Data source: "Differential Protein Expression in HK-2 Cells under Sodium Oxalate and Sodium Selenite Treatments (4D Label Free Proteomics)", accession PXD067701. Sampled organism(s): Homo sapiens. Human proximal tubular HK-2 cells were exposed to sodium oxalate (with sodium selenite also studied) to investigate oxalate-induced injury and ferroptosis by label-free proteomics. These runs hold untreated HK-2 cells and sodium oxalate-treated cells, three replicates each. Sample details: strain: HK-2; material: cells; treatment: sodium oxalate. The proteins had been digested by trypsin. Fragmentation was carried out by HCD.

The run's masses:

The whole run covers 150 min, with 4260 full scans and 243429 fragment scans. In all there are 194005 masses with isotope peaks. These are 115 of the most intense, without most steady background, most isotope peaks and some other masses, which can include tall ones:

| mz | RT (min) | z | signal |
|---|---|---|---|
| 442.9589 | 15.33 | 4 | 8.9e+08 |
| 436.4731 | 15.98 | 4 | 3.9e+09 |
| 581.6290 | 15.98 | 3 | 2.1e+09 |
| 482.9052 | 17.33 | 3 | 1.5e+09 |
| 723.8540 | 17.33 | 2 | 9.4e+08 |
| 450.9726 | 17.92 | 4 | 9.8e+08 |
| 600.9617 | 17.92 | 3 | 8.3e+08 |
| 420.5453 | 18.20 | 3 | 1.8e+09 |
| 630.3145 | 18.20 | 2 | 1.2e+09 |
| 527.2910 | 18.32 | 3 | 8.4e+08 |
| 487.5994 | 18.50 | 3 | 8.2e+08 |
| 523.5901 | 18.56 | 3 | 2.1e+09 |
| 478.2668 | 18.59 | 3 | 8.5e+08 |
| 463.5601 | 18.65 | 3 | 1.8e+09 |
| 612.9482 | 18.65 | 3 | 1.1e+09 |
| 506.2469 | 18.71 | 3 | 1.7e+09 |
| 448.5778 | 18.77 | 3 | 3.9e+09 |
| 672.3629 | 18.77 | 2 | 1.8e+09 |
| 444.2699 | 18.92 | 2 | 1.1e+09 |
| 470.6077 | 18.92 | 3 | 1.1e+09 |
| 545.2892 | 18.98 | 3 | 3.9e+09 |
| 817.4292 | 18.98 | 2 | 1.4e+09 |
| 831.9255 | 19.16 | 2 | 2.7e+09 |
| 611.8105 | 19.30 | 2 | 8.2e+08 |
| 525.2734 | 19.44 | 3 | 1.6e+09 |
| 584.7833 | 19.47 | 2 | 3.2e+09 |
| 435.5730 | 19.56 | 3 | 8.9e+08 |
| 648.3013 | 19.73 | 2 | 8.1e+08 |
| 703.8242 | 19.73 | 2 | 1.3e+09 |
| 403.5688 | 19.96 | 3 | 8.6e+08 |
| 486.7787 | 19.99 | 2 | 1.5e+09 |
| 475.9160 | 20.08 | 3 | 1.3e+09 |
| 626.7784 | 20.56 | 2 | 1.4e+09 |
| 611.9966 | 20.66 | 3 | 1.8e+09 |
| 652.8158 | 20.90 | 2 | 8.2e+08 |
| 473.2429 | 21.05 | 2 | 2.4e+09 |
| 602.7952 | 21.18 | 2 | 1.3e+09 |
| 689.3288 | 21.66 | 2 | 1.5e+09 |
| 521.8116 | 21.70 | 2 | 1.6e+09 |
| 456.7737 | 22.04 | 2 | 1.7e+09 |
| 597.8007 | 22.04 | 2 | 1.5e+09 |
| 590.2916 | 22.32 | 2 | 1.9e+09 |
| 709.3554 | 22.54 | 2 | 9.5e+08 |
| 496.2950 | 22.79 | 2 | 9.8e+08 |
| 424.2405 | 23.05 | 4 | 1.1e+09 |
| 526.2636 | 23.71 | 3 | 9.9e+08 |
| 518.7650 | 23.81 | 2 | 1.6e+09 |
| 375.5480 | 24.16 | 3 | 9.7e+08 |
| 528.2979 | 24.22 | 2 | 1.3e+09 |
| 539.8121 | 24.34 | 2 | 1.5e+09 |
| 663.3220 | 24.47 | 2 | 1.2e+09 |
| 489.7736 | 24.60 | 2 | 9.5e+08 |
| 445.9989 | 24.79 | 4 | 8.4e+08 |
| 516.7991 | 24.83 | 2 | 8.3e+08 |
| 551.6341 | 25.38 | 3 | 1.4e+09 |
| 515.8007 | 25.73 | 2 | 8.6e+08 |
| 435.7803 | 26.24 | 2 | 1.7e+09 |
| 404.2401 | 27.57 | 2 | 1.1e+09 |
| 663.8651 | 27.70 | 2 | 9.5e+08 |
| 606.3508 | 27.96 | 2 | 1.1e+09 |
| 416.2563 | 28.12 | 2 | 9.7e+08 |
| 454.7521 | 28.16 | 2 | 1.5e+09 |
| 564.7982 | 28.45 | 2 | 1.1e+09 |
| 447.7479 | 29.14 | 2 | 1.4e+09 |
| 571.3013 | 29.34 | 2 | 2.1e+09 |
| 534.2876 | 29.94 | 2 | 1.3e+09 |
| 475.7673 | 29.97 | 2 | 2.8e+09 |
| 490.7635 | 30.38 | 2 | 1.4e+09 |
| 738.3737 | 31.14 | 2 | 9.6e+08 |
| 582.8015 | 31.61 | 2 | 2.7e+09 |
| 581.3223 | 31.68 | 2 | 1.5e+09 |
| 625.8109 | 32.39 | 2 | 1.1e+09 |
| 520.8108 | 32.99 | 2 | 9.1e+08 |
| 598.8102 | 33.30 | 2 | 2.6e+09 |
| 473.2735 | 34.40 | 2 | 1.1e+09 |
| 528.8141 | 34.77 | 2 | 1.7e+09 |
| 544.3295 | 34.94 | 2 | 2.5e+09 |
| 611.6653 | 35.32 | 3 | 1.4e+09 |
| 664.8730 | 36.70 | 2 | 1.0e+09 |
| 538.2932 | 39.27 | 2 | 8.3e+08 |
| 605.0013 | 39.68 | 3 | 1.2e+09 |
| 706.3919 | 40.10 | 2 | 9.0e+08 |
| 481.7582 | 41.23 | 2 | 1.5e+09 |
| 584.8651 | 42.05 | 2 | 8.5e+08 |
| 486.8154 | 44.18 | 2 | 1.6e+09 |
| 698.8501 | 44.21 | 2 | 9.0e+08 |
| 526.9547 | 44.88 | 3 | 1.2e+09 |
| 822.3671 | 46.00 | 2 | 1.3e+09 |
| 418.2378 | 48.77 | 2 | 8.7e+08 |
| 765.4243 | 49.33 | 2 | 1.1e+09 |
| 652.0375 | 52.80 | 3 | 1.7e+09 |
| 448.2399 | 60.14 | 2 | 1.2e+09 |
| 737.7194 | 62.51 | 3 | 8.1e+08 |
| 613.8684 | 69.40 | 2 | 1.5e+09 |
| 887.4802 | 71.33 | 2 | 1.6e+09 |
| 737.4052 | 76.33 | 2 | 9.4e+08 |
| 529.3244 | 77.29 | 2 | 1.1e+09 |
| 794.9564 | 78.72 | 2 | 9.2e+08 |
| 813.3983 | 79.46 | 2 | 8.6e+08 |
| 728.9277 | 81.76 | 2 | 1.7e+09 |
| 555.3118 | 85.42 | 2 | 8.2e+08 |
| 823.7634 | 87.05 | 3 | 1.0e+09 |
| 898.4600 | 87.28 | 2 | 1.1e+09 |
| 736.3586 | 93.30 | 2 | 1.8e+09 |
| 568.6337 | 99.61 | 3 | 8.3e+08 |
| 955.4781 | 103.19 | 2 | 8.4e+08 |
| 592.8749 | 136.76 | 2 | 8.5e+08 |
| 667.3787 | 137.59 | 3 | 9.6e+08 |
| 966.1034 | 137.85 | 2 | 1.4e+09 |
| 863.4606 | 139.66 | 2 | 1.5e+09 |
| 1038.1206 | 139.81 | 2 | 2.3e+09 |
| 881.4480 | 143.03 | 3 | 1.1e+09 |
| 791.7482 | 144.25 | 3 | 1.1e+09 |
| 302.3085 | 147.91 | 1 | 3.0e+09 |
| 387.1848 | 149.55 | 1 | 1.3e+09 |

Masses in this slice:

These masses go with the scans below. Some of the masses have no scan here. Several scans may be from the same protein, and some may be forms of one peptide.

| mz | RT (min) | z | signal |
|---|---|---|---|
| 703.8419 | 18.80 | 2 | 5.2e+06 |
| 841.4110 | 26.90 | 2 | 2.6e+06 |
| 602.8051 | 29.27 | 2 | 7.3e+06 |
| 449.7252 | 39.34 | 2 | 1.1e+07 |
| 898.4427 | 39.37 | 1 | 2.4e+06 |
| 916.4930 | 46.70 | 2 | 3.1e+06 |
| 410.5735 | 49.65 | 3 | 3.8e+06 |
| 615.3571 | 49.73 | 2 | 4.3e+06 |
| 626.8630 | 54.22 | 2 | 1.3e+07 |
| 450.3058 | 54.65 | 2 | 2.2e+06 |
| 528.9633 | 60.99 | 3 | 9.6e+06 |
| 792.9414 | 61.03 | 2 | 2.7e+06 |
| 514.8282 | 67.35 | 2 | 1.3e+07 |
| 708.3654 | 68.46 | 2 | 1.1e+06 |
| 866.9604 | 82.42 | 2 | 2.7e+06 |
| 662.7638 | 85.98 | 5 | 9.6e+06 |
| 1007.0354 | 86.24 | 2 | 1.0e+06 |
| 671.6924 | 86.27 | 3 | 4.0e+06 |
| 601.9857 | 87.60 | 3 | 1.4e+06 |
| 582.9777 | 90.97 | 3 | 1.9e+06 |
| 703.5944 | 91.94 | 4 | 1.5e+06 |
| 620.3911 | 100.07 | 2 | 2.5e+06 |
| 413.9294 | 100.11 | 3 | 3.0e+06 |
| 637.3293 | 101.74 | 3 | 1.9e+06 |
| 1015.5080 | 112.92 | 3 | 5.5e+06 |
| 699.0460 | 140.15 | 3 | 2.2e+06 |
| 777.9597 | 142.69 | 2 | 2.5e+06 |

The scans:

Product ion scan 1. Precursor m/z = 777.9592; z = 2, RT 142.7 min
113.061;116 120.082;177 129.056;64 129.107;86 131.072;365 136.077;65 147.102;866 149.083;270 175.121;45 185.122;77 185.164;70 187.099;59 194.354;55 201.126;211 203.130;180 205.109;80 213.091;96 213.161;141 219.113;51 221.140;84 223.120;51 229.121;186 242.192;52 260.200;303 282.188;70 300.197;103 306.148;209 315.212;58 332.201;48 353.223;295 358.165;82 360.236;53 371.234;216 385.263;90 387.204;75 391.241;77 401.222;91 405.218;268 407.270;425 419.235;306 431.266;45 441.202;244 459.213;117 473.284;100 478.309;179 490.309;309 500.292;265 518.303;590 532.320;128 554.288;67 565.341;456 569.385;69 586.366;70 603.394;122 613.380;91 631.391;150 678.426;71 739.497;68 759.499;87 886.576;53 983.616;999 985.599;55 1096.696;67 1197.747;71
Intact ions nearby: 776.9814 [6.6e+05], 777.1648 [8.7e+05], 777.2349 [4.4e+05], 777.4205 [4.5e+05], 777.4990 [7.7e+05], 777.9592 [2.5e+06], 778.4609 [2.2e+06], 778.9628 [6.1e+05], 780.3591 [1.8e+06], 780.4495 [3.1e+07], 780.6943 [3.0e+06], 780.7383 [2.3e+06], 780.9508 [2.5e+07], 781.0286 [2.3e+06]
Annotated peaks: 175.121 [y1 +R], 385.263 [y3 +PI], 569.385 [y5 +AL], 739.497 [y7 +GI], 983.616 [y9 +PF], 1096.696 [y10 +L], 1197.747 [y11 +T], 229.121 [b2 +DL], 358.165 [b3 +E], 459.213 [b4 +T], 441.202 [b4-H2O], 554.288 [b5-H2O], 201.126 [a2], 120.082 [Imm-F]
Shortlist:
* DLETLPFGIALPIR, 0.99
Source protein: Anaphase-promoting complex subunit 1 (ANAPC1, Q9H1A4)

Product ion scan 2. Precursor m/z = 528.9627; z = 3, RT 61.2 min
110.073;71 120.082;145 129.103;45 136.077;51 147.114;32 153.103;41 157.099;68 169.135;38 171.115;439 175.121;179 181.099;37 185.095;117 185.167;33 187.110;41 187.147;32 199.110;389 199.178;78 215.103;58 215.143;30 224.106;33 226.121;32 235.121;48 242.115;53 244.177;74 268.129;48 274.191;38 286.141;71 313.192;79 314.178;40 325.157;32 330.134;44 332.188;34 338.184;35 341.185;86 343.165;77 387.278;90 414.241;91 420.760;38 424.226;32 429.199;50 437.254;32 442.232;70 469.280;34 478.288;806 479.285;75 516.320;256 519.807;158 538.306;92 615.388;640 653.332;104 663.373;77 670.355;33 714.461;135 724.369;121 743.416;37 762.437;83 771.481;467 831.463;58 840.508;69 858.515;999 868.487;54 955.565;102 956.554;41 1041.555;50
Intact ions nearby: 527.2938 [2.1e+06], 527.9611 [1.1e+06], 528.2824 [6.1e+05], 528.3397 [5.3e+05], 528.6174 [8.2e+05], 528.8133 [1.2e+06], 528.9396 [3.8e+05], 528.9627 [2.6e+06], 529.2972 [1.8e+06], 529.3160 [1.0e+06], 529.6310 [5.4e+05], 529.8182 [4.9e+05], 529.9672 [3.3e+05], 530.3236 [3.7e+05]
Annotated peaks: 175.121 [y1 +R], 338.184 [y2 +Y], 437.254 [y3 +V], 538.306 [y4 +T], 653.332 [y5 +D], 724.369 [y6 +A], 1041.555 [y9 +FAV], 762.437 [b7], 169.135 [a2], 110.073 [Imm-H], 120.082 [Imm-F], 136.077 [Imm-Y]
Shortlist:
* VPPHLFAVADTVYR, 0.90
Source protein: Unconventional myosin-Ic (MYO1C, O00159)

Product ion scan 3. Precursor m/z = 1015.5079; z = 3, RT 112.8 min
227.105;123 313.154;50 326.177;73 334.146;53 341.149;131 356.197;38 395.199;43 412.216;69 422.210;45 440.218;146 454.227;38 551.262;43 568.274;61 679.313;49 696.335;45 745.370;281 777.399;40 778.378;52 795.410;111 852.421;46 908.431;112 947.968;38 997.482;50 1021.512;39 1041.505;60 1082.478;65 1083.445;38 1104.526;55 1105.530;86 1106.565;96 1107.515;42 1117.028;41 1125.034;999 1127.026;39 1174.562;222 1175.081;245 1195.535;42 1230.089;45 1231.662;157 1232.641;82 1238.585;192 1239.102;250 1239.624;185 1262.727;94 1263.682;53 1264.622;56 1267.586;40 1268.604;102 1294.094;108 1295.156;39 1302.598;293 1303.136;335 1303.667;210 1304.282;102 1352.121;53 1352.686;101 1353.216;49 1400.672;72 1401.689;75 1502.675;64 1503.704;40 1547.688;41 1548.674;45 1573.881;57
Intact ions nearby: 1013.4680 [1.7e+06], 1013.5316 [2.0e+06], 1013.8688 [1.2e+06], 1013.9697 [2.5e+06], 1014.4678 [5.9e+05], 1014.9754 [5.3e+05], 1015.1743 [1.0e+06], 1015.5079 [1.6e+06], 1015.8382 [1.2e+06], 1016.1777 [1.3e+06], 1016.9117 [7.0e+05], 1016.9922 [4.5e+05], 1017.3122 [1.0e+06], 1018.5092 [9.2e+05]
Annotated peaks: 778.378 [y6], 1195.535 [y10], 947.968 [y15^2], 1125.034 [y19^2], 1174.562 [y20^2 +V], 1238.585 [y21^2 +Q], 341.149 [b4], 440.218 [b5 +V], 568.274 [b6 +Q], 696.335 [b7 +Q], 795.410 [b8 +V], 1230.089 [y21-NH3^2], 422.210 [b5-H2O], 679.313 [b7-NH3], 777.399 [b8-H2O], 313.154 [a4], 356.197 [internal VQQ]
Shortlist:
* GGPEVQQVPAGERPLWFIC[+57.0215]SGMGTQWR isolated at M+1, 0.70
* GGPEVQQVPAGERPLWFIC[+57.0215]SGMGTQ[+0.9840]WR, 0.05
Source protein: Fatty acid synthase (FASN, P49327), if the peptide is right

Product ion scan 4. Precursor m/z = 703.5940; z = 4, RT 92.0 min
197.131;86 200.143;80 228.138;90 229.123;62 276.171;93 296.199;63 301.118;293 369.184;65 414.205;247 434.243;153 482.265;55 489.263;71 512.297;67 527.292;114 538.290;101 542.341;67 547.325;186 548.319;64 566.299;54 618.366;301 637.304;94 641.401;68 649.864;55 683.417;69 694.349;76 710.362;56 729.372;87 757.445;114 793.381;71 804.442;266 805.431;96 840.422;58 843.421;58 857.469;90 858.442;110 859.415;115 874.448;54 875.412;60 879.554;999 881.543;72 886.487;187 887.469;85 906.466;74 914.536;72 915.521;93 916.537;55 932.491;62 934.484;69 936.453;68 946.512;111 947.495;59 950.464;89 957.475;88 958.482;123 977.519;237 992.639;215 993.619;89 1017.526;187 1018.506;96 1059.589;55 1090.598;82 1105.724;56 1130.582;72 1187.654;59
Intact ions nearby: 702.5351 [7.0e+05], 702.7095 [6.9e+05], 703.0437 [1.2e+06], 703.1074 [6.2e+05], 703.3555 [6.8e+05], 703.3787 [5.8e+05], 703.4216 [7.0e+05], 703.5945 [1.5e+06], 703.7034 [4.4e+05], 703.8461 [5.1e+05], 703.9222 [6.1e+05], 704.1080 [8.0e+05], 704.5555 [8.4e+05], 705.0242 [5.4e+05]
Annotated peaks: 512.297 [y4], 946.512 [y8], 1059.589 [y9 +L], 1187.654 [y10 +Q], 566.299 [b5]
Shortlist:
* LHDSLYNEDC[+57.0215]TFQQLGTYIHSIR isolated at M+1, 0.30
* LHDSLYN[+0.9840]EDC[+57.0215]TFQQLGTYIHSIR, 0.25
* LHDSLYNEDC[+57.0215]TFQ[+0.9840]QLGTYIHSIR, 0.05
Source protein: Anaphase-promoting complex subunit 1 (ANAPC1, Q9H1A4), if the peptide is right

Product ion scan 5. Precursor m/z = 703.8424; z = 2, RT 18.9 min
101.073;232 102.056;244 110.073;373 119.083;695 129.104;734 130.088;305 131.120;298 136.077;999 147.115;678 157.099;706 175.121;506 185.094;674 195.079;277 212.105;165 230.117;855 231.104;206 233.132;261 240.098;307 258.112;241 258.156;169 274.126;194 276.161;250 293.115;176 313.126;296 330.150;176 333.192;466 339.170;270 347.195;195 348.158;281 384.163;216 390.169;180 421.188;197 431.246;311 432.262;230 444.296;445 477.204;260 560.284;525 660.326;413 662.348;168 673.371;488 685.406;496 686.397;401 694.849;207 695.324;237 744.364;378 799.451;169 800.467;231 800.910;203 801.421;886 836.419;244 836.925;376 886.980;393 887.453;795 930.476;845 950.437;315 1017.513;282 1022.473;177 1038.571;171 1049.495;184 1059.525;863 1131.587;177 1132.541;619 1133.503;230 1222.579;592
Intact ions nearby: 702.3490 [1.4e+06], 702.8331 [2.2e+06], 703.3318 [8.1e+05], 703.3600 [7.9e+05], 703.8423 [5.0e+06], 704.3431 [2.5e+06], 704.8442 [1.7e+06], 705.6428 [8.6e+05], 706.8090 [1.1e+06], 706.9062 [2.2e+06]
Annotated peaks: 175.121 [y1 +R], 431.246 [y3 +QQ], 560.284 [y4 +E], 673.371 [y5 +L], 801.421 [y6 +Q], 930.476 [y7 +E], 1059.525 [y8 +E], 1222.579 [y9 +Y], 660.326 [y10^2 +P], 185.094 [b2 +SP], 348.158 [b3 +Y], 477.204 [b4 +E], 330.150 [b3-H2O], 157.099 [a2], 695.324 [prec-NH3^2], 390.169 [internal PYE], 101.073 [Imm-Q], 102.056 [Imm-E], 136.077 [Imm-Y]
Shortlist:
* SPYEEQLEQQR, 0.99
Source protein: Golgi integral membrane protein 4 (GOLIM4, O00461)

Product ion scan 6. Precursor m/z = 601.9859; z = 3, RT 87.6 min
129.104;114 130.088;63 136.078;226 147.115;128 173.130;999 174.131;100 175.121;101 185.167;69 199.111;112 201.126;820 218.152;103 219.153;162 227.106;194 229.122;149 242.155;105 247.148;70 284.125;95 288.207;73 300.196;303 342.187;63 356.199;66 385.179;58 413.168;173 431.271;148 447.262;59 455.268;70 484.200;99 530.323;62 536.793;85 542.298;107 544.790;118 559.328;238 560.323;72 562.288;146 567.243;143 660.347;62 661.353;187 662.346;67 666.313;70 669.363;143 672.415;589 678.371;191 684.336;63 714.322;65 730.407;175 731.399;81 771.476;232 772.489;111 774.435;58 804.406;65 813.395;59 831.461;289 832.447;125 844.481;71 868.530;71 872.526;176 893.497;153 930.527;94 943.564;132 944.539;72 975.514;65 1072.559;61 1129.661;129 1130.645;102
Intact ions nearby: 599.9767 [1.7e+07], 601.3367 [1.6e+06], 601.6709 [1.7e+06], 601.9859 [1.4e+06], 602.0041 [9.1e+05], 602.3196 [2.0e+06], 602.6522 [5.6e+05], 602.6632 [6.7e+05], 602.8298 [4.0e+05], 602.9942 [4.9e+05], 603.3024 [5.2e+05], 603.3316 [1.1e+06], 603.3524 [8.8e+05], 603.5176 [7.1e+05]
Annotated peaks: 175.121 [y1 +R], 288.207 [y2 +L], 562.288 [y4 +NC[+57.0215]], 661.353 [y5 +V], 774.435 [y6 +L], 831.461 [y7 +G], 930.527 [y8 +V]
Shortlist:
* AINC[+57.0215]ATSGVVGLVNC[+57.0215]LR, 0.90
Source protein: Fatty acid synthase (FASN, P49327)

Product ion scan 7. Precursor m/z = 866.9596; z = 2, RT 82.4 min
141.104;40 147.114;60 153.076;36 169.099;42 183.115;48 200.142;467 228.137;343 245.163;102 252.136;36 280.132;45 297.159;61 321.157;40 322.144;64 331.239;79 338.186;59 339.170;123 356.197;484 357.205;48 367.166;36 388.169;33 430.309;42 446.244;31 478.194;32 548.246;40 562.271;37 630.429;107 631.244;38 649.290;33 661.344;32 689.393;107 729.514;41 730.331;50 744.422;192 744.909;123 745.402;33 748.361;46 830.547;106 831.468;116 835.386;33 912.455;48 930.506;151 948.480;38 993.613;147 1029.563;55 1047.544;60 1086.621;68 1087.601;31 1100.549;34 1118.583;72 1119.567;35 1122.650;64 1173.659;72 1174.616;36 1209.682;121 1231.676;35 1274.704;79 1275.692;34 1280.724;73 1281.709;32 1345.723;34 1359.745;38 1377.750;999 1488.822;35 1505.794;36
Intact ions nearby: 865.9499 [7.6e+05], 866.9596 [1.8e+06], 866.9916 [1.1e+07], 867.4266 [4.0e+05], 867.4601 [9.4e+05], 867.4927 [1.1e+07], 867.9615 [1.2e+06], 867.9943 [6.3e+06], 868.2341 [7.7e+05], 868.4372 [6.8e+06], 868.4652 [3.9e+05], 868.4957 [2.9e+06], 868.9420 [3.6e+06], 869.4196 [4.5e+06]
Compared with scan 6, the neutral mass is about 71.03 Da lighter. Recurring here: that scan's y5, y7 and y8.
Annotated peaks: 562.271 [y4], 661.344 [y5 +V], 831.468 [y7 +GL], 930.506 [y8 +V], 1086.621 [y10 +GV], 1173.659 [y11 +S], 1274.704 [y12 +T], 1345.723 [y13 +A], 1505.794 [y14 +C[+57.0215]], 228.137 [b2 +IN], 388.169 [b3 +C[+57.0215]], 200.142 [a2]
Shortlist:
* INC[+57.0215]ATSGVVGLVNC[+57.0215]LR, 0.99
Source protein: Fatty acid synthase (FASN, P49327)

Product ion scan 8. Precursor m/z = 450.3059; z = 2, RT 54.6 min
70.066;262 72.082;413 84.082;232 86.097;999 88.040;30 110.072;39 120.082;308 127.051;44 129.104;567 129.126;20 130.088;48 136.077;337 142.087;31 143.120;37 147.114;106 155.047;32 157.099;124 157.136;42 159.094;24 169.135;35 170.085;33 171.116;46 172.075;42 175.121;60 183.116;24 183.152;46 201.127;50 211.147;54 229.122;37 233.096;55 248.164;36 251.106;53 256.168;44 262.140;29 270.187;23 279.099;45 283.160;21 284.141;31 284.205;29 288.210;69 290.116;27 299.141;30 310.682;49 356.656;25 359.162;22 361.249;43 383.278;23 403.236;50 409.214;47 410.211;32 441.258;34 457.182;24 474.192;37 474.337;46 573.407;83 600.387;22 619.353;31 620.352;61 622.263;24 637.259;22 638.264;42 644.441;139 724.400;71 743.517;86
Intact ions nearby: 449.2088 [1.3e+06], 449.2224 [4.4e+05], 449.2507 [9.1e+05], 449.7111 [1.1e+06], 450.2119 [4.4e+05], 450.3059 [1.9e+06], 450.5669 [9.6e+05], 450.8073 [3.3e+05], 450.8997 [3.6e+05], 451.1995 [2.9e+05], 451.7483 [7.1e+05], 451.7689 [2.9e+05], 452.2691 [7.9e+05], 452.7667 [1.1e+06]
Annotated peaks: 147.114 [y1 +K], 248.164 [y2 +T], 361.249 [y3 +L], 474.337 [y4 +L], 573.407 [y5 +V], 644.441 [y6 +A], 743.517 [y7 +V], 157.099 [b2 +GV], 256.168 [b3 +V], 130.088 [y1-NH3], 129.104 [a2], 143.120 [internal VA-CO], 171.116 [internal VA], 270.187 [internal VVA], 72.082 [Imm-V], 84.082 [Imm-K-NH3], 86.097 [Imm-L/I]
Shortlist:
* GVVAVLLTK, 0.99
Source protein: Fatty acid synthase (FASN, P49327)

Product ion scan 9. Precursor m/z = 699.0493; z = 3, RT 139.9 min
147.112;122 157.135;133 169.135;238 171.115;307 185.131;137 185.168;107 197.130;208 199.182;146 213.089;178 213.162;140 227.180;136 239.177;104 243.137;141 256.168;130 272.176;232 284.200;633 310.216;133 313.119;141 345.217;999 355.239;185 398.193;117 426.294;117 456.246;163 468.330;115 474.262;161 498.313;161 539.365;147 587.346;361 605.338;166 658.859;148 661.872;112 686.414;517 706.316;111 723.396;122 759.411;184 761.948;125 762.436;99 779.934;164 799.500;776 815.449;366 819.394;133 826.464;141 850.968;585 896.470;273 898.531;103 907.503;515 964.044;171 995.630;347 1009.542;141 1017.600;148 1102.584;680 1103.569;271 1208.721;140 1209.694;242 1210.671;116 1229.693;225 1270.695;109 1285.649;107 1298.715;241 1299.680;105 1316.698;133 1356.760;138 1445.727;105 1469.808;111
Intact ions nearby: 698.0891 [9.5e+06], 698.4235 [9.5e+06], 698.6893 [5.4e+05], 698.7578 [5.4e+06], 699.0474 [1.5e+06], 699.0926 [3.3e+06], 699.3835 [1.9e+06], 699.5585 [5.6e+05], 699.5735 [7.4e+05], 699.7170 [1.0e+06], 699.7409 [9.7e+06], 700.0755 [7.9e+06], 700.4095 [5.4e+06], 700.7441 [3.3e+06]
Annotated peaks: 272.176 [y2 +PR], 759.411 [y7], 896.470 [y8 +H], 1009.542 [y9 +I], 1209.694 [y11 +SI], 605.338 [y11^2], 661.872 [y12^2 +I], 761.948 [y14^2 +SI], 826.464 [y15^2 +E], 313.119 [b4-H2O]
Shortlist:
* EGSGLESIISIIHSSLAEPR, 0.90
Source protein: Fatty acid synthase (FASN, P49327)

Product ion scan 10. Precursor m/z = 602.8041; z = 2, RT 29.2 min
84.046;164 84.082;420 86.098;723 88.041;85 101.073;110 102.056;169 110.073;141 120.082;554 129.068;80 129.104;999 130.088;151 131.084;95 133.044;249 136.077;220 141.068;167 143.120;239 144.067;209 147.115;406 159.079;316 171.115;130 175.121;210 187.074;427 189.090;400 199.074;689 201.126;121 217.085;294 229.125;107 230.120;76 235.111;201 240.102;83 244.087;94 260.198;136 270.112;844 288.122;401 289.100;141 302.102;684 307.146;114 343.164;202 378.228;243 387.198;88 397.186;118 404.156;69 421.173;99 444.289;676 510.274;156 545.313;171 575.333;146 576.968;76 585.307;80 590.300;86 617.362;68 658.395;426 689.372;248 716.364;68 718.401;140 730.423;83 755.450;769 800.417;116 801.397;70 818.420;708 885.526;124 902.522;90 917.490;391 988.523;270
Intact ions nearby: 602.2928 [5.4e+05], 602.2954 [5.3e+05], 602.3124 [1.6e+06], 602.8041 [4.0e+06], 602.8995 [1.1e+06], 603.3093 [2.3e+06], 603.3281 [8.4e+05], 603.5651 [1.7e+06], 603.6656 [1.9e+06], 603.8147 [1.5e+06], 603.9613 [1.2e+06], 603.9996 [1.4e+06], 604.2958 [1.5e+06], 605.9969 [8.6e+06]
Annotated peaks: 147.115 [y1 +K], 260.198 [y2 +L], 444.289 [y4 +PS], 575.333 [y5 +M], 689.372 [y6 +N], 818.420 [y7 +E], 917.490 [y8 +V], 988.523 [y9 +A], 217.085 [b2 +DT], 288.122 [b3 +A], 387.198 [b4 +V], 129.104 [y1-H2O], 130.088 [y1-NH3], 800.417 [y7-H2O], 801.397 [y7-NH3], 199.074 [b2-H2O], 270.112 [b3-H2O], 88.041 [a1], 189.090 [a2], 143.120 [internal AV-CO], 171.115 [internal AV], 201.126 [internal SL], 343.164 [internal VEN], 84.046 [Imm-E-H2O], 84.082 [Imm-K-NH3], 86.098 [Imm-L/I], 102.056 [Imm-E]
Shortlist:
* DTAVENMPSLK, 0.99
Source protein: Fatty acid synthase (FASN, P49327)

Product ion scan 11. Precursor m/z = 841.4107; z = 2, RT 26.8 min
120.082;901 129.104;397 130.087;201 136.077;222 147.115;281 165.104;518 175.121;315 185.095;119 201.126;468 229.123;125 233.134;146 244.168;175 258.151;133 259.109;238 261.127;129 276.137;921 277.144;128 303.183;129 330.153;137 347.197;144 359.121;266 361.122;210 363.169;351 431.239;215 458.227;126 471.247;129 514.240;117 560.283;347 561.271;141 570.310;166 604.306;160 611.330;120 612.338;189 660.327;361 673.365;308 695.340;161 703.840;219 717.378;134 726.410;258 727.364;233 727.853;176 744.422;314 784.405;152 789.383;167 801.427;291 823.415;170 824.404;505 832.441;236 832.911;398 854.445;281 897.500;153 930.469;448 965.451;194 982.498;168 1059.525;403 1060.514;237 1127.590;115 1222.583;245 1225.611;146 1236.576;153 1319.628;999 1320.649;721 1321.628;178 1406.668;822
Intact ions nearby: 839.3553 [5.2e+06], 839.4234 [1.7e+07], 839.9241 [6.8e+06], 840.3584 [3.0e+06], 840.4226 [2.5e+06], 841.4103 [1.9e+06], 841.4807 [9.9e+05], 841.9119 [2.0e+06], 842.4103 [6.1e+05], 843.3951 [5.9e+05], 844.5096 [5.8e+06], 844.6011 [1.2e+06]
Against scan 5, this peptide measures about 275.14 Da heavier. Shared peaks include scan 5's y3, y4, y5, y6, y7, y8, y9 and y10^2.
Annotated peaks: 175.121 [y1 +R], 303.183 [y2 +Q], 431.239 [y3 +Q], 560.283 [y4 +E], 673.365 [y5 +L], 801.427 [y6 +Q], 930.469 [y7 +E], 1059.525 [y8 +E], 1222.583 [y9 +Y], 1319.628 [y10 +P], 660.327 [y10^2], 1406.668 [y11 +S], 703.840 [y11^2], 276.137 [b2 +FQ], 363.169 [b3 +S], 784.405 [y6-NH3], 259.109 [b2-NH3], 185.095 [internal SP], 261.127 [internal PY], 120.082 [Imm-F], 136.077 [Imm-Y]
Shortlist:
* FQSPYEEQLEQQR, 0.99
Source protein: Golgi integral membrane protein 4 (GOLIM4, O00461)

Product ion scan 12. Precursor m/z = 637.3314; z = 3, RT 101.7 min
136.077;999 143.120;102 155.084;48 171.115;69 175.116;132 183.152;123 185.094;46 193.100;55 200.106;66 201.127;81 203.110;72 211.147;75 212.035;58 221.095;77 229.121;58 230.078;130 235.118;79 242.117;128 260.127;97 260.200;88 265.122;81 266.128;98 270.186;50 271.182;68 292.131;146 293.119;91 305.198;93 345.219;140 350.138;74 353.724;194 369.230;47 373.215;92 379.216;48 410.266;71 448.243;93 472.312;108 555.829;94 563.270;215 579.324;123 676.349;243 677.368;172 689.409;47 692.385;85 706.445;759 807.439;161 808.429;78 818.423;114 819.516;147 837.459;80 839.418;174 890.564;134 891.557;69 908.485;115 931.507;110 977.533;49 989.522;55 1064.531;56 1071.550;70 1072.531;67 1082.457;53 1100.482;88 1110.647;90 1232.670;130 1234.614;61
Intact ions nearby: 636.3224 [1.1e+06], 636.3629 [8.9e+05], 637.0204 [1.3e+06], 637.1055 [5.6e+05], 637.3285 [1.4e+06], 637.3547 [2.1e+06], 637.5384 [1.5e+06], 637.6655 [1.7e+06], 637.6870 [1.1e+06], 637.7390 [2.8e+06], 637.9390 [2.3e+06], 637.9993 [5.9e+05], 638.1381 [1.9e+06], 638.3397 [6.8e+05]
Annotated peaks: 175.116 [y1 +R], 448.243 [y3 +C[+57.0215]I], 563.270 [y4 +D], 676.349 [y5 +I], 839.418 [y6 +Y], 229.121 [b2 +LD], 837.459 [b8], 908.485 [b9 +A], 1071.550 [b10 +Y], 1234.614 [b11 +Y], 271.182 [y2-NH3], 201.127 [a2], 136.077 [Imm-Y]
Shortlist:
* LDSIHSLAAYYIDC[+57.0215]IR, 0.99
Source protein: Fatty acid synthase (FASN, P49327)

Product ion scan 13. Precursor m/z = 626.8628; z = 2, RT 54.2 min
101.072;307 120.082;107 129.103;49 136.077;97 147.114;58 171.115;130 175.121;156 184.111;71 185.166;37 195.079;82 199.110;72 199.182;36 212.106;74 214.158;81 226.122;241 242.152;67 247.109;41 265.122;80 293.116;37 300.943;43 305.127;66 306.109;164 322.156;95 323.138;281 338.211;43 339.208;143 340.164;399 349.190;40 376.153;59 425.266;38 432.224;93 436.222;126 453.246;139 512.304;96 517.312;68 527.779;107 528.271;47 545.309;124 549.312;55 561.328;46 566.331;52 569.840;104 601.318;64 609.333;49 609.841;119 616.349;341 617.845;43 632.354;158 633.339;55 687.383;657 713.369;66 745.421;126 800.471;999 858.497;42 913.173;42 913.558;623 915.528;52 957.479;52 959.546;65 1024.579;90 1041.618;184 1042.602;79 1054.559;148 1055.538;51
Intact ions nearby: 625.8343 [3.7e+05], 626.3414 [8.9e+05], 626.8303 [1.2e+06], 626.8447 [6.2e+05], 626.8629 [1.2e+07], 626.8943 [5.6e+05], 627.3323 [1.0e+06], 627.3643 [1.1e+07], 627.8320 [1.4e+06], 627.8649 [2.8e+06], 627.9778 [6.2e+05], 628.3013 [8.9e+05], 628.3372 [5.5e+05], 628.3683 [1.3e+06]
Annotated peaks: 175.121 [y1 +R], 432.224 [y3 +QE], 545.309 [y4 +L], 616.349 [y5 +A], 687.383 [y6 +A], 800.471 [y7 +L], 913.558 [y8 +I], 1041.618 [y9 +Q], 569.840 [y10^2 +P], 212.106 [b2 +NP], 340.164 [b3 +Q], 453.246 [b4 +I], 566.331 [b5 +L], 1024.579 [y9-NH3], 512.304 [y9-H2O^2], 561.328 [y10-NH3^2], 195.079 [b2-NH3], 322.156 [b3-H2O], 323.138 [b3-NH3], 436.222 [b4-NH3], 549.312 [b5-NH3], 184.111 [a2], 617.845 [prec-H2O^2], 214.158 [internal QI-CO], 226.122 [internal PQ], 242.152 [internal QI], 339.208 [internal PQI], 101.072 [Imm-Q]
Shortlist:
* NPQILAALQER, 0.99
Source protein: Nucleosome assembly protein 1-like 1 (NAP1L1, P55209)

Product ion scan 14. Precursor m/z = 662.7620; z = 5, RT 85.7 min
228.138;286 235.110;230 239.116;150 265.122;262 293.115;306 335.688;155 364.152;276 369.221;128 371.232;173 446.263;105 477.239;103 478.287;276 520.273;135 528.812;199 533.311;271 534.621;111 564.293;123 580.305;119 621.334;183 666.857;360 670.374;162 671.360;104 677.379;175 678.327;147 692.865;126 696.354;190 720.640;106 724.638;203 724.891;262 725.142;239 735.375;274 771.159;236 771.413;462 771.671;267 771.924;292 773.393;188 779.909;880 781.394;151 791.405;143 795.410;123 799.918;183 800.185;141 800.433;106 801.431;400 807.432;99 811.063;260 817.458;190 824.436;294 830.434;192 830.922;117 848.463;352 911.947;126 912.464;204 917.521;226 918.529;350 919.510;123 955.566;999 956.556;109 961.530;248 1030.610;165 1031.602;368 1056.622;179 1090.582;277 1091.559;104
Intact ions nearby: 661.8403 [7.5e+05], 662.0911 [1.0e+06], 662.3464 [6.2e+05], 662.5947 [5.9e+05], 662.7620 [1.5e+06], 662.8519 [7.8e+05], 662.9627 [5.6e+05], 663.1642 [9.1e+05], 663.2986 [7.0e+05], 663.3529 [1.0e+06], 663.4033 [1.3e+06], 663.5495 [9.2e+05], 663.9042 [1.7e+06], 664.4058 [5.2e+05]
Annotated peaks: 533.311 [y5], 670.374 [y6 +H], 335.688 [y6^2], 817.458 [y7 +F], 696.354 [y13^2], 801.431 [y15^2 +PI], 534.621 [y15^3], 580.305 [y16^3 +H], 919.510 [y17^2 +V], 228.138 [b2 +LN], 671.360 [b12-NH3^2]
Shortlist:
* LNSVQSSERPLFLVHPIEGSTTVFHSLASR isolated at M+1, 0.20
* LN[+0.9840]SVQSSERPLFLVHPIEGSTTVFHSLASR, 0.05
* LNSVQ[+0.9840]SSERPLFLVHPIEGSTTVFHSLASR, 0.05
Source protein: Fatty acid synthase (FASN, P49327), if the peptide is right

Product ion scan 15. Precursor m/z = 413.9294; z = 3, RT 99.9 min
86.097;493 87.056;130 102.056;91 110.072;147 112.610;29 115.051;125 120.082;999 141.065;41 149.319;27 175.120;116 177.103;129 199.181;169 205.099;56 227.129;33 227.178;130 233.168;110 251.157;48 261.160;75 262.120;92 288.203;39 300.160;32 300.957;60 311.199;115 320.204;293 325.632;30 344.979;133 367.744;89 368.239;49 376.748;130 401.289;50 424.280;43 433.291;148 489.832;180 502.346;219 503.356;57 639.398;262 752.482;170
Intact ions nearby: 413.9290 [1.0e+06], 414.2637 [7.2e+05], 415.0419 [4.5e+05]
Annotated peaks: 175.120 [y1 +R], 288.203 [y2 +L], 401.289 [y3 +L], 502.346 [y4 +T], 639.398 [y5 +H], 320.204 [y5^2], 752.482 [y6 +L], 376.748 [y6^2], 433.291 [y7^2 +L], 489.832 [y8^2 +L], 115.051 [b2 +GG], 262.120 [b3 +F], 311.199 [y5-H2O^2], 367.744 [y6-H2O^2], 424.280 [y7-H2O^2], 87.056 [a2], 177.103 [internal GF-CO], 199.181 [internal LL-CO], 205.099 [internal GF], 227.178 [internal LL], 233.168 [internal FL-CO], 261.160 [internal FL], 86.097 [Imm-L/I], 110.072 [Imm-H], 120.082 [Imm-F]
Shortlist:
* GGFLLLHTLLR, 0.99
Source protein: Fatty acid synthase (FASN, P49327)

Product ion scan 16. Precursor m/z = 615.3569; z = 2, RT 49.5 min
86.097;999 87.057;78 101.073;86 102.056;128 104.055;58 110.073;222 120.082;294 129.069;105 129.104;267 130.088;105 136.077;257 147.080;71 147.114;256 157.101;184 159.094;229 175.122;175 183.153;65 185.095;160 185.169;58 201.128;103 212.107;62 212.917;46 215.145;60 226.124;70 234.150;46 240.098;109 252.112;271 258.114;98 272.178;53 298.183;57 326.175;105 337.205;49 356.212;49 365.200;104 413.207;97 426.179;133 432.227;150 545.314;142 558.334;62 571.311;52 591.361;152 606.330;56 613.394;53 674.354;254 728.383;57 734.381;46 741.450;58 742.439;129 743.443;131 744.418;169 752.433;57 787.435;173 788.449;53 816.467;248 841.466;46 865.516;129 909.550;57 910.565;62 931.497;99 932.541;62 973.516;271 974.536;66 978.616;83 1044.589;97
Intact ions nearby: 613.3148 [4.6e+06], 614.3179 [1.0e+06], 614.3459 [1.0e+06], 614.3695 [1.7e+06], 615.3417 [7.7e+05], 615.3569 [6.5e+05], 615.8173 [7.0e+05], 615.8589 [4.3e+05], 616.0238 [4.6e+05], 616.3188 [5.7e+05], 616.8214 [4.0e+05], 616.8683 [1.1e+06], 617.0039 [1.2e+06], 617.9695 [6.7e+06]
Annotated peaks: 147.114 [y1 +K], 752.433 [y6], 865.516 [y7 +L], 978.616 [y8 +I], 558.334 [y9^2 +H], 252.112 [b3 +GGH], 365.200 [b4 +I], 728.383 [b7 +LSY], 841.466 [b8 +L], 129.104 [y1-H2O], 130.088 [y1-NH3], 87.057 [a2], 337.205 [a4], 86.097 [Imm-L/I], 102.056 [Imm-E], 110.073 [Imm-H], 136.077 [Imm-Y]
Shortlist:
* GGHILSYLLEK, 0.90
* GGHIISYLIEK, 0.10
Source protein: Unconventional myosin-Ic (MYO1C, O00159) (or a close relative)

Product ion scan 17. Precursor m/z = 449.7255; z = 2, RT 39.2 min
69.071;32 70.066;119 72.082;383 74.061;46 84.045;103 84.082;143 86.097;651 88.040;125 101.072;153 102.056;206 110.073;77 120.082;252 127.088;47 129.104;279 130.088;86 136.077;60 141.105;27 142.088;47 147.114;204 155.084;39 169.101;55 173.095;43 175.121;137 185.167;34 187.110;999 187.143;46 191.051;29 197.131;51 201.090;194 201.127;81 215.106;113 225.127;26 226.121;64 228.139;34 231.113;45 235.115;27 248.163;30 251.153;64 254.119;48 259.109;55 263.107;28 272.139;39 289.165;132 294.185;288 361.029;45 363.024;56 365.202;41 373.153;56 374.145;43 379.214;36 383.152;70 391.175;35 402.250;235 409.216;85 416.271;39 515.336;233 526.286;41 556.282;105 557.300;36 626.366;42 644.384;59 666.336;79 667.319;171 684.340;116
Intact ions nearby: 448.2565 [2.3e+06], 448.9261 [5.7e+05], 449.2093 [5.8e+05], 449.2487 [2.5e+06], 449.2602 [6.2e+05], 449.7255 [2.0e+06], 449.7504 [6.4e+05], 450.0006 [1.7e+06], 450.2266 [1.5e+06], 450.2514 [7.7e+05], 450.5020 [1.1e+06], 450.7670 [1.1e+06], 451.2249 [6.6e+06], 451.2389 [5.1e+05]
Annotated peaks: 147.114 [y1 +K], 294.185 [y2 +F], 409.216 [y3 +D], 556.282 [y4 +F], 684.340 [y5 +Q], 215.106 [b2 +DV], 129.104 [y1-H2O], 130.088 [y1-NH3], 666.336 [y5-H2O], 667.319 [y5-NH3], 88.040 [a1], 187.110 [a2], 228.139 [internal VQ], 263.107 [internal FD], 72.082 [Imm-V], 84.045 [Imm-Q-NH3], 84.082 [Imm-K-NH3], 101.072 [Imm-Q], 120.082 [Imm-F]
Shortlist:
* DVQFDFK, 0.98
Source protein: Unconventional myosin-Ic (MYO1C, O00159)

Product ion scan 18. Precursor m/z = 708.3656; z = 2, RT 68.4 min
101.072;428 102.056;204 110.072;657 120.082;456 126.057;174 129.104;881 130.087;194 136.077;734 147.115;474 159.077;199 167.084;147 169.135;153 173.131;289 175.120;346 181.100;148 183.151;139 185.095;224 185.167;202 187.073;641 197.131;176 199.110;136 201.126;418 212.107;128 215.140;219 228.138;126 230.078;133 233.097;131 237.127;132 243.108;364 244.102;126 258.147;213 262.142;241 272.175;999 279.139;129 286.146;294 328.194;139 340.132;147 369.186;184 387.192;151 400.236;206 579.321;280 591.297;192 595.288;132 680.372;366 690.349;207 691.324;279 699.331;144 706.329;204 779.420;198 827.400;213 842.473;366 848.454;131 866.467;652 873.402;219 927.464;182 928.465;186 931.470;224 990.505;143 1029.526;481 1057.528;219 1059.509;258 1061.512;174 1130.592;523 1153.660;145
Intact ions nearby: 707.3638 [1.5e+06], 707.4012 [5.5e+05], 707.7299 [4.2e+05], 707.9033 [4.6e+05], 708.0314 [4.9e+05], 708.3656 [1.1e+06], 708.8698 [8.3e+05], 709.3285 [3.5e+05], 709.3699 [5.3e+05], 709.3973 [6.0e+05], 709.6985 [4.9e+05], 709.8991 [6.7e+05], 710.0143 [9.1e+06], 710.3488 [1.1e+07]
Annotated peaks: 147.115 [y1 +K], 262.142 [y2 +D], 579.321 [y5 +GFL], 680.372 [y6 +T], 779.420 [y7 +V], 866.467 [y8 +S], 1029.526 [y9 +Y], 1130.592 [y10 +T], 187.073 [b2 +GE], 286.146 [b3 +V], 387.192 [b4 +T], 129.104 [y1-H2O], 130.087 [y1-NH3], 848.454 [y8-H2O], 369.186 [b4-H2O], 159.077 [a2], 258.147 [a3], 102.056 [Imm-E], 120.082 [Imm-F], 136.077 [Imm-Y]
Shortlist:
* GEVTYSVTGFLDK, 0.99
Source protein: Unconventional myosin-Ic (MYO1C, O00159)

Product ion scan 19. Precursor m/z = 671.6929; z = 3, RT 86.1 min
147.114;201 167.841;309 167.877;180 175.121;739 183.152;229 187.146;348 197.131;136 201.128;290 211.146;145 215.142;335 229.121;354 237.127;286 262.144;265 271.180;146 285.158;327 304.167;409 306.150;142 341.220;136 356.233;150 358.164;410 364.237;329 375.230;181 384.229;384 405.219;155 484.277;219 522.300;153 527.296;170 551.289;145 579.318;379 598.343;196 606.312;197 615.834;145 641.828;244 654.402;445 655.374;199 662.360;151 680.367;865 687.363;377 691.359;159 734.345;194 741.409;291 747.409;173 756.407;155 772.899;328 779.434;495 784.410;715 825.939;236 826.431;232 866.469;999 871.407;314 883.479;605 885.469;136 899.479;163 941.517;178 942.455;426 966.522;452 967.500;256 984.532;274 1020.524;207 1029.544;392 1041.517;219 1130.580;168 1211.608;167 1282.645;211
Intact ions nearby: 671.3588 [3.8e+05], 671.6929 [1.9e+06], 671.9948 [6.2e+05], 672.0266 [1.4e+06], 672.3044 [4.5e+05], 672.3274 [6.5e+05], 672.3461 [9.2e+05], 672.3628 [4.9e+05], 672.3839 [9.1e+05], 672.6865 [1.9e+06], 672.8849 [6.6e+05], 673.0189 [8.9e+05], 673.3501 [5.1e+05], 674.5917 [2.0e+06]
Compared with scan 18, this peptide measures about 597.34 Da heavier. Recurring here: that scan's y1, y2, y5, y6, y7, y8, y9 and y10. Moved by the same mass: scan 18's b2 to 784.410 (b7 here), b3 to 883.479 (b8 here), b4 to 984.532 (b9 here).
Annotated peaks: 147.114 [y1 +K], 262.144 [y2 +D], 375.230 [y3 +L], 522.300 [y4 +F], 579.318 [y5 +G], 680.367 [y6 +T], 779.434 [y7 +V], 866.469 [y8 +S], 1029.544 [y9 +Y], 1130.580 [y10 +T], 364.237 [b3 +LLH], 527.296 [b4 +Y], 598.343 [b5 +A], 655.374 [b6 +G], 784.410 [b7 +E], 883.479 [b8 +V], 984.532 [b9 +T], 662.360 [y6-H2O], 606.312 [y11-H2O^2], 966.522 [b9-H2O], 306.150 [internal TGF], 405.219 [internal VTGF]
Shortlist:
* LLHYAGEVTYSVTGFLDK, 0.99
Source protein: Unconventional myosin-Ic (MYO1C, O00159)

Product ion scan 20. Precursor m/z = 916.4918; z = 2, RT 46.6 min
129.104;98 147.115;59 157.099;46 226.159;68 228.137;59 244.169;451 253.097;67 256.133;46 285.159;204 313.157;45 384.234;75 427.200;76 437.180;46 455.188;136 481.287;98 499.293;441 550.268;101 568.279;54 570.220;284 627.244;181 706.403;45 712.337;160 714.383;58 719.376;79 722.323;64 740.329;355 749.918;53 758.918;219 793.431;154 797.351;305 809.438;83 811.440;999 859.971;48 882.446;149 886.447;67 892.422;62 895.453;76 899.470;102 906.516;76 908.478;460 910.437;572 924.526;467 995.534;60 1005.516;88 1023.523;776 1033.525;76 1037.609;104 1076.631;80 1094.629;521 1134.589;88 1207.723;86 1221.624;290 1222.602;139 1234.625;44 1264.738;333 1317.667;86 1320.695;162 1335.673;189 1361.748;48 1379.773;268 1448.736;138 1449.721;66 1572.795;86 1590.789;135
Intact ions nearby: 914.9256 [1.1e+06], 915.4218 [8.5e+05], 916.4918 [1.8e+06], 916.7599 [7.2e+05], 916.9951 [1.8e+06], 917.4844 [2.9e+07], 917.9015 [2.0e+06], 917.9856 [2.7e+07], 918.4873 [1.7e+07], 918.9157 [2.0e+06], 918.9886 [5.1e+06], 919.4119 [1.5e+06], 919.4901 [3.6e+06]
Annotated peaks: 719.376 [y7], 1033.525 [y10 +SNI], 1134.589 [y11 +T], 1221.624 [y12 +S], 1320.695 [y13 +V], 1448.736 [y14 +Q], 157.099 [b2 +GV], 285.159 [b3 +Q], 384.234 [b4 +V], 129.104 [a2]
Shortlist:
* GVQVQVSTSNISSLEGAR, 0.90
Source protein: Fatty acid synthase (FASN, P49327)

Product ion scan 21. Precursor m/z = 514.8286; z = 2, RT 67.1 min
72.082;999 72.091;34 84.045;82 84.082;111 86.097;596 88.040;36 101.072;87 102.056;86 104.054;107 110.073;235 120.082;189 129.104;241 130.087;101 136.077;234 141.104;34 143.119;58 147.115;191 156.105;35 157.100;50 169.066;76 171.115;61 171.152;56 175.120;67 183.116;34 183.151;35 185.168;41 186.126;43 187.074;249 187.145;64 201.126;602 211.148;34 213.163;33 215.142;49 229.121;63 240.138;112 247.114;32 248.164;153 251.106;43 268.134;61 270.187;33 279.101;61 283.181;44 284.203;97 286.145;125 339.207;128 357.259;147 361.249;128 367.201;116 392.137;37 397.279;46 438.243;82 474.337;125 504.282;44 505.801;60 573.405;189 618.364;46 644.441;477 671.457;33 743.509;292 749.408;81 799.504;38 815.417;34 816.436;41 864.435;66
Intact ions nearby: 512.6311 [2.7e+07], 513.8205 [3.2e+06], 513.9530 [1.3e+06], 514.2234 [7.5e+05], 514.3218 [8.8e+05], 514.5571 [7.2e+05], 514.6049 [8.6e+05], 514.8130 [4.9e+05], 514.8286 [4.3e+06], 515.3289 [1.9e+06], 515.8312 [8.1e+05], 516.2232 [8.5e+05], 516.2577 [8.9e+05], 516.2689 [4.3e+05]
Against scan 8, this peptide measures about 129.05 Da heavier. The peaks in common include scan 8's y1, y2, y3, y4, y5, y6 and y7. Moved by the same mass: that scan's b2 to 286.145 (b3 here).
Annotated peaks: 147.115 [y1 +K], 248.164 [y2 +T], 361.249 [y3 +L], 474.337 [y4 +L], 573.405 [y5 +V], 644.441 [y6 +A], 743.509 [y7 +V], 187.074 [b2 +EG], 286.145 [b3 +V], 129.104 [y1-H2O], 130.087 [y1-NH3], 169.066 [b2-H2O], 268.134 [b3-H2O], 367.201 [b4-H2O], 438.243 [b5-H2O], 102.056 [a1], 143.119 [internal VA-CO], 157.100 [internal GV], 171.115 [internal VA], 185.168 [internal VL-CO], 187.145 [internal LT-CO], 213.163 [internal VL], 215.142 [internal LT], 270.187 [internal VVA], 284.203 [internal AVL], 72.082 [Imm-V], 84.045 [Imm-E-H2O], 84.082 [Imm-K-NH3], 86.097 [Imm-L/I]
Shortlist:
* EGVVAVLLTK, 0.99
Source protein: Fatty acid synthase (FASN, P49327)

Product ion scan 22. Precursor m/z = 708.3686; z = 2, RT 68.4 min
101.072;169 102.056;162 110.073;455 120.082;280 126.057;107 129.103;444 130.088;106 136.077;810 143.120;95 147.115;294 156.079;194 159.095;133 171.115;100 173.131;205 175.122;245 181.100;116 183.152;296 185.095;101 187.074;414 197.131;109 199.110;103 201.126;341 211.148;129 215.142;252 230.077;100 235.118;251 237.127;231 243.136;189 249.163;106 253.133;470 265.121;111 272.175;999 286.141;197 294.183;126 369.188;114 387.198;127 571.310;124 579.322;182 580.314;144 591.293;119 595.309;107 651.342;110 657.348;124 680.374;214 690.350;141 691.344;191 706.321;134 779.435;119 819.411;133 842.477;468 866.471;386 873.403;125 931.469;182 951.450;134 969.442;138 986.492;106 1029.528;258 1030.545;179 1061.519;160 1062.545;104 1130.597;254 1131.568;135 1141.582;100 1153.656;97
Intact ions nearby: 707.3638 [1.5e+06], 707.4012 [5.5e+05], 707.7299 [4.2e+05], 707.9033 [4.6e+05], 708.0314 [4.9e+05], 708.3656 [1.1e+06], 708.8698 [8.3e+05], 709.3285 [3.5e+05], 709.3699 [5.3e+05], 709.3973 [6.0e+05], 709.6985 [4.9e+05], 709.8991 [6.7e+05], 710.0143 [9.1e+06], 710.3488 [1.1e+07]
The same precursor as scan 18 and at about the same time. Recurring here: that scan's b4, y1, y5, y6, y7, y8, y9 and y10.
Annotated peaks: 147.115 [y1 +K], 579.322 [y5], 680.374 [y6 +T], 779.435 [y7 +V], 866.471 [y8 +S], 1029.528 [y9 +Y], 1130.597 [y10 +T], 187.074 [b2 +GE], 286.141 [b3 +V], 387.198 [b4 +T], 129.103 [y1-H2O], 130.088 [y1-NH3], 369.188 [b4-H2O], 819.411 [b8-H2O], 102.056 [Imm-E], 120.082 [Imm-F], 136.077 [Imm-Y]
Shortlist:
* GEVTYSVTGFLDK, 0.99
Source protein: Unconventional myosin-Ic (MYO1C, O00159)

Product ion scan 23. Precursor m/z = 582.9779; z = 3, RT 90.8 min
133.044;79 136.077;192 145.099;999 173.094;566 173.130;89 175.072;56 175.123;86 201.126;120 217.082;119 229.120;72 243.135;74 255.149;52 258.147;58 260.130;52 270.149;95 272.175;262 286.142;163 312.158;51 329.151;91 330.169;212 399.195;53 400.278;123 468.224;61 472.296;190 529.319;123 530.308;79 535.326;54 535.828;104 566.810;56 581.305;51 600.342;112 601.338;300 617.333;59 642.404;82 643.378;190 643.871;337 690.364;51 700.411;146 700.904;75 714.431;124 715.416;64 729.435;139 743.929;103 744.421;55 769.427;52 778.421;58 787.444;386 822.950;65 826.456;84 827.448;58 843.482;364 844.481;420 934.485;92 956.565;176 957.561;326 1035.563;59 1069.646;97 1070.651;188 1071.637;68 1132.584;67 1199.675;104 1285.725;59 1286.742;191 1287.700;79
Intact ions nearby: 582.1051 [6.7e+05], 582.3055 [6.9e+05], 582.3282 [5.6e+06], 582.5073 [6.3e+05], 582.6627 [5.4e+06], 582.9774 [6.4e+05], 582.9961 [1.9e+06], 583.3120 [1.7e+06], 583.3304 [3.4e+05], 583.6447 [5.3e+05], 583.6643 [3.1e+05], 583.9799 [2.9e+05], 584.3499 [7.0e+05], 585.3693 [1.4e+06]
Annotated peaks: 175.123 [y1 +R], 272.175 [y2 +P], 472.296 [y4 +SL], 601.338 [y5 +E], 714.431 [y6 +I], 1035.563 [y9 +TGY], 566.810 [y10^2 +P], 617.333 [y11^2 +T], 286.142 [b3 +DGL], 255.149 [y2-NH3], 258.147 [a3], 136.077 [Imm-Y]
Shortlist:
* DGLVETPTGYIESLPR, 0.99
Source protein: Nucleosome assembly protein 1-like 1 (NAP1L1, P55209)

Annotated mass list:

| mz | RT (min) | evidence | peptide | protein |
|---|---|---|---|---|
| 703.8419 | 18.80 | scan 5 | SPYEEQLEQQR | GOLIM4 |
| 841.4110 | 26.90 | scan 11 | FQSPYEEQLEQQR | GOLIM4 |
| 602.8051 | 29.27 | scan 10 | DTAVENMPSLK | FASN |
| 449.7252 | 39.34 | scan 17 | DVQFDFK | MYO1C |
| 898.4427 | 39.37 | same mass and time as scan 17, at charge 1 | DVQFDFK | MYO1C |
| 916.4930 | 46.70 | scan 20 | GVQVQVSTSNISSLEGAR | FASN |
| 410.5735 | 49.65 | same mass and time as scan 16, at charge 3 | GGHILSYLLEK | MYO1C (or a close relative) |
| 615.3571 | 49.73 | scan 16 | GGHILSYLLEK | MYO1C (or a close relative) |
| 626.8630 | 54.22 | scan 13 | NPQILAALQER | NAP1L1 |
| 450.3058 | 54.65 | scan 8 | GVVAVLLTK | FASN |
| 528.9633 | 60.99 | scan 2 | VPPHLFAVADTVYR | MYO1C |
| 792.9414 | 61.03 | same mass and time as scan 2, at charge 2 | VPPHLFAVADTVYR | MYO1C |
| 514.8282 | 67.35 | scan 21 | EGVVAVLLTK | FASN |
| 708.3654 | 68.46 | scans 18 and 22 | GEVTYSVTGFLDK | MYO1C |
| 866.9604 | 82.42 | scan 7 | INC[+57.0215]ATSGVVGLVNC[+57.0215]LR | FASN |
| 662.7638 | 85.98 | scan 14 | LNSVQSSERPLFLVHPIEGSTTVFHSLASR isolated at M+1 (only a guess) | FASN, if the peptide is right |
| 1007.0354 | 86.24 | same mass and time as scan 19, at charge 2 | LLHYAGEVTYSVTGFLDK | MYO1C |
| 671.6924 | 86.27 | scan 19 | LLHYAGEVTYSVTGFLDK | MYO1C |
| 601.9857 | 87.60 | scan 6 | AINC[+57.0215]ATSGVVGLVNC[+57.0215]LR | FASN |
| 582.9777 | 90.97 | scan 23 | DGLVETPTGYIESLPR | NAP1L1 |
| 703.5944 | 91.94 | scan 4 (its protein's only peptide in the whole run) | LHDSLYNEDC[+57.0215]TFQQLGTYIHSIR isolated at M+1 (only a guess) | ANAPC1, if the peptide is right (rests on one peptide) |
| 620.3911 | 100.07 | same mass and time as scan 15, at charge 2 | GGFLLLHTLLR | FASN |
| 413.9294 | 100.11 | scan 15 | GGFLLLHTLLR | FASN |
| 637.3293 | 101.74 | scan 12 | LDSIHSLAAYYIDC[+57.0215]IR | FASN |
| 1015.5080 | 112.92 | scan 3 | GGPEVQQVPAGERPLWFIC[+57.0215]SGMGTQWR isolated at M+1 (uncertain) | FASN, if the peptide is right |
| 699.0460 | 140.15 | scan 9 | EGSGLESIISIIHSSLAEPR | FASN |
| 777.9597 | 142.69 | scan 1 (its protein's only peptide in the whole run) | DLETLPFGIALPIR | ANAPC1 (rests on one peptide) |

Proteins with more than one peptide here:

- Scans 2, 16, 17, 18, 19 and 22: 5 peptides of Unconventional myosin-Ic (MYO1C, O00159). These scans cover residues 112-125, 203-209, 214-224 and 544-561 of its 1063 residues. 1 of the peptides could also come from a close relative.
- Scans 5 and 11: 2 peptides of Golgi integral membrane protein 4 (GOLIM4, O00461). These scans cover residues 403-415 of its 696 residues.
- Scans 6, 7, 8, 9, 10, 12, 15, 20 and 21: 9 peptides of Fatty acid synthase (FASN, P49327). These scans cover residues 226-235, 1229-1239, 1339-1349, 1445-1461, 1936-1953, 2279-2294 and 2486-2505 of its 2511 residues. Scans 3 and 14 may belong here too.
- Scans 13 and 23: 2 peptides of Nucleosome assembly protein 1-like 1 (NAP1L1, P55209). These scans cover residues 45-55 and 57-72 of its 391 residues.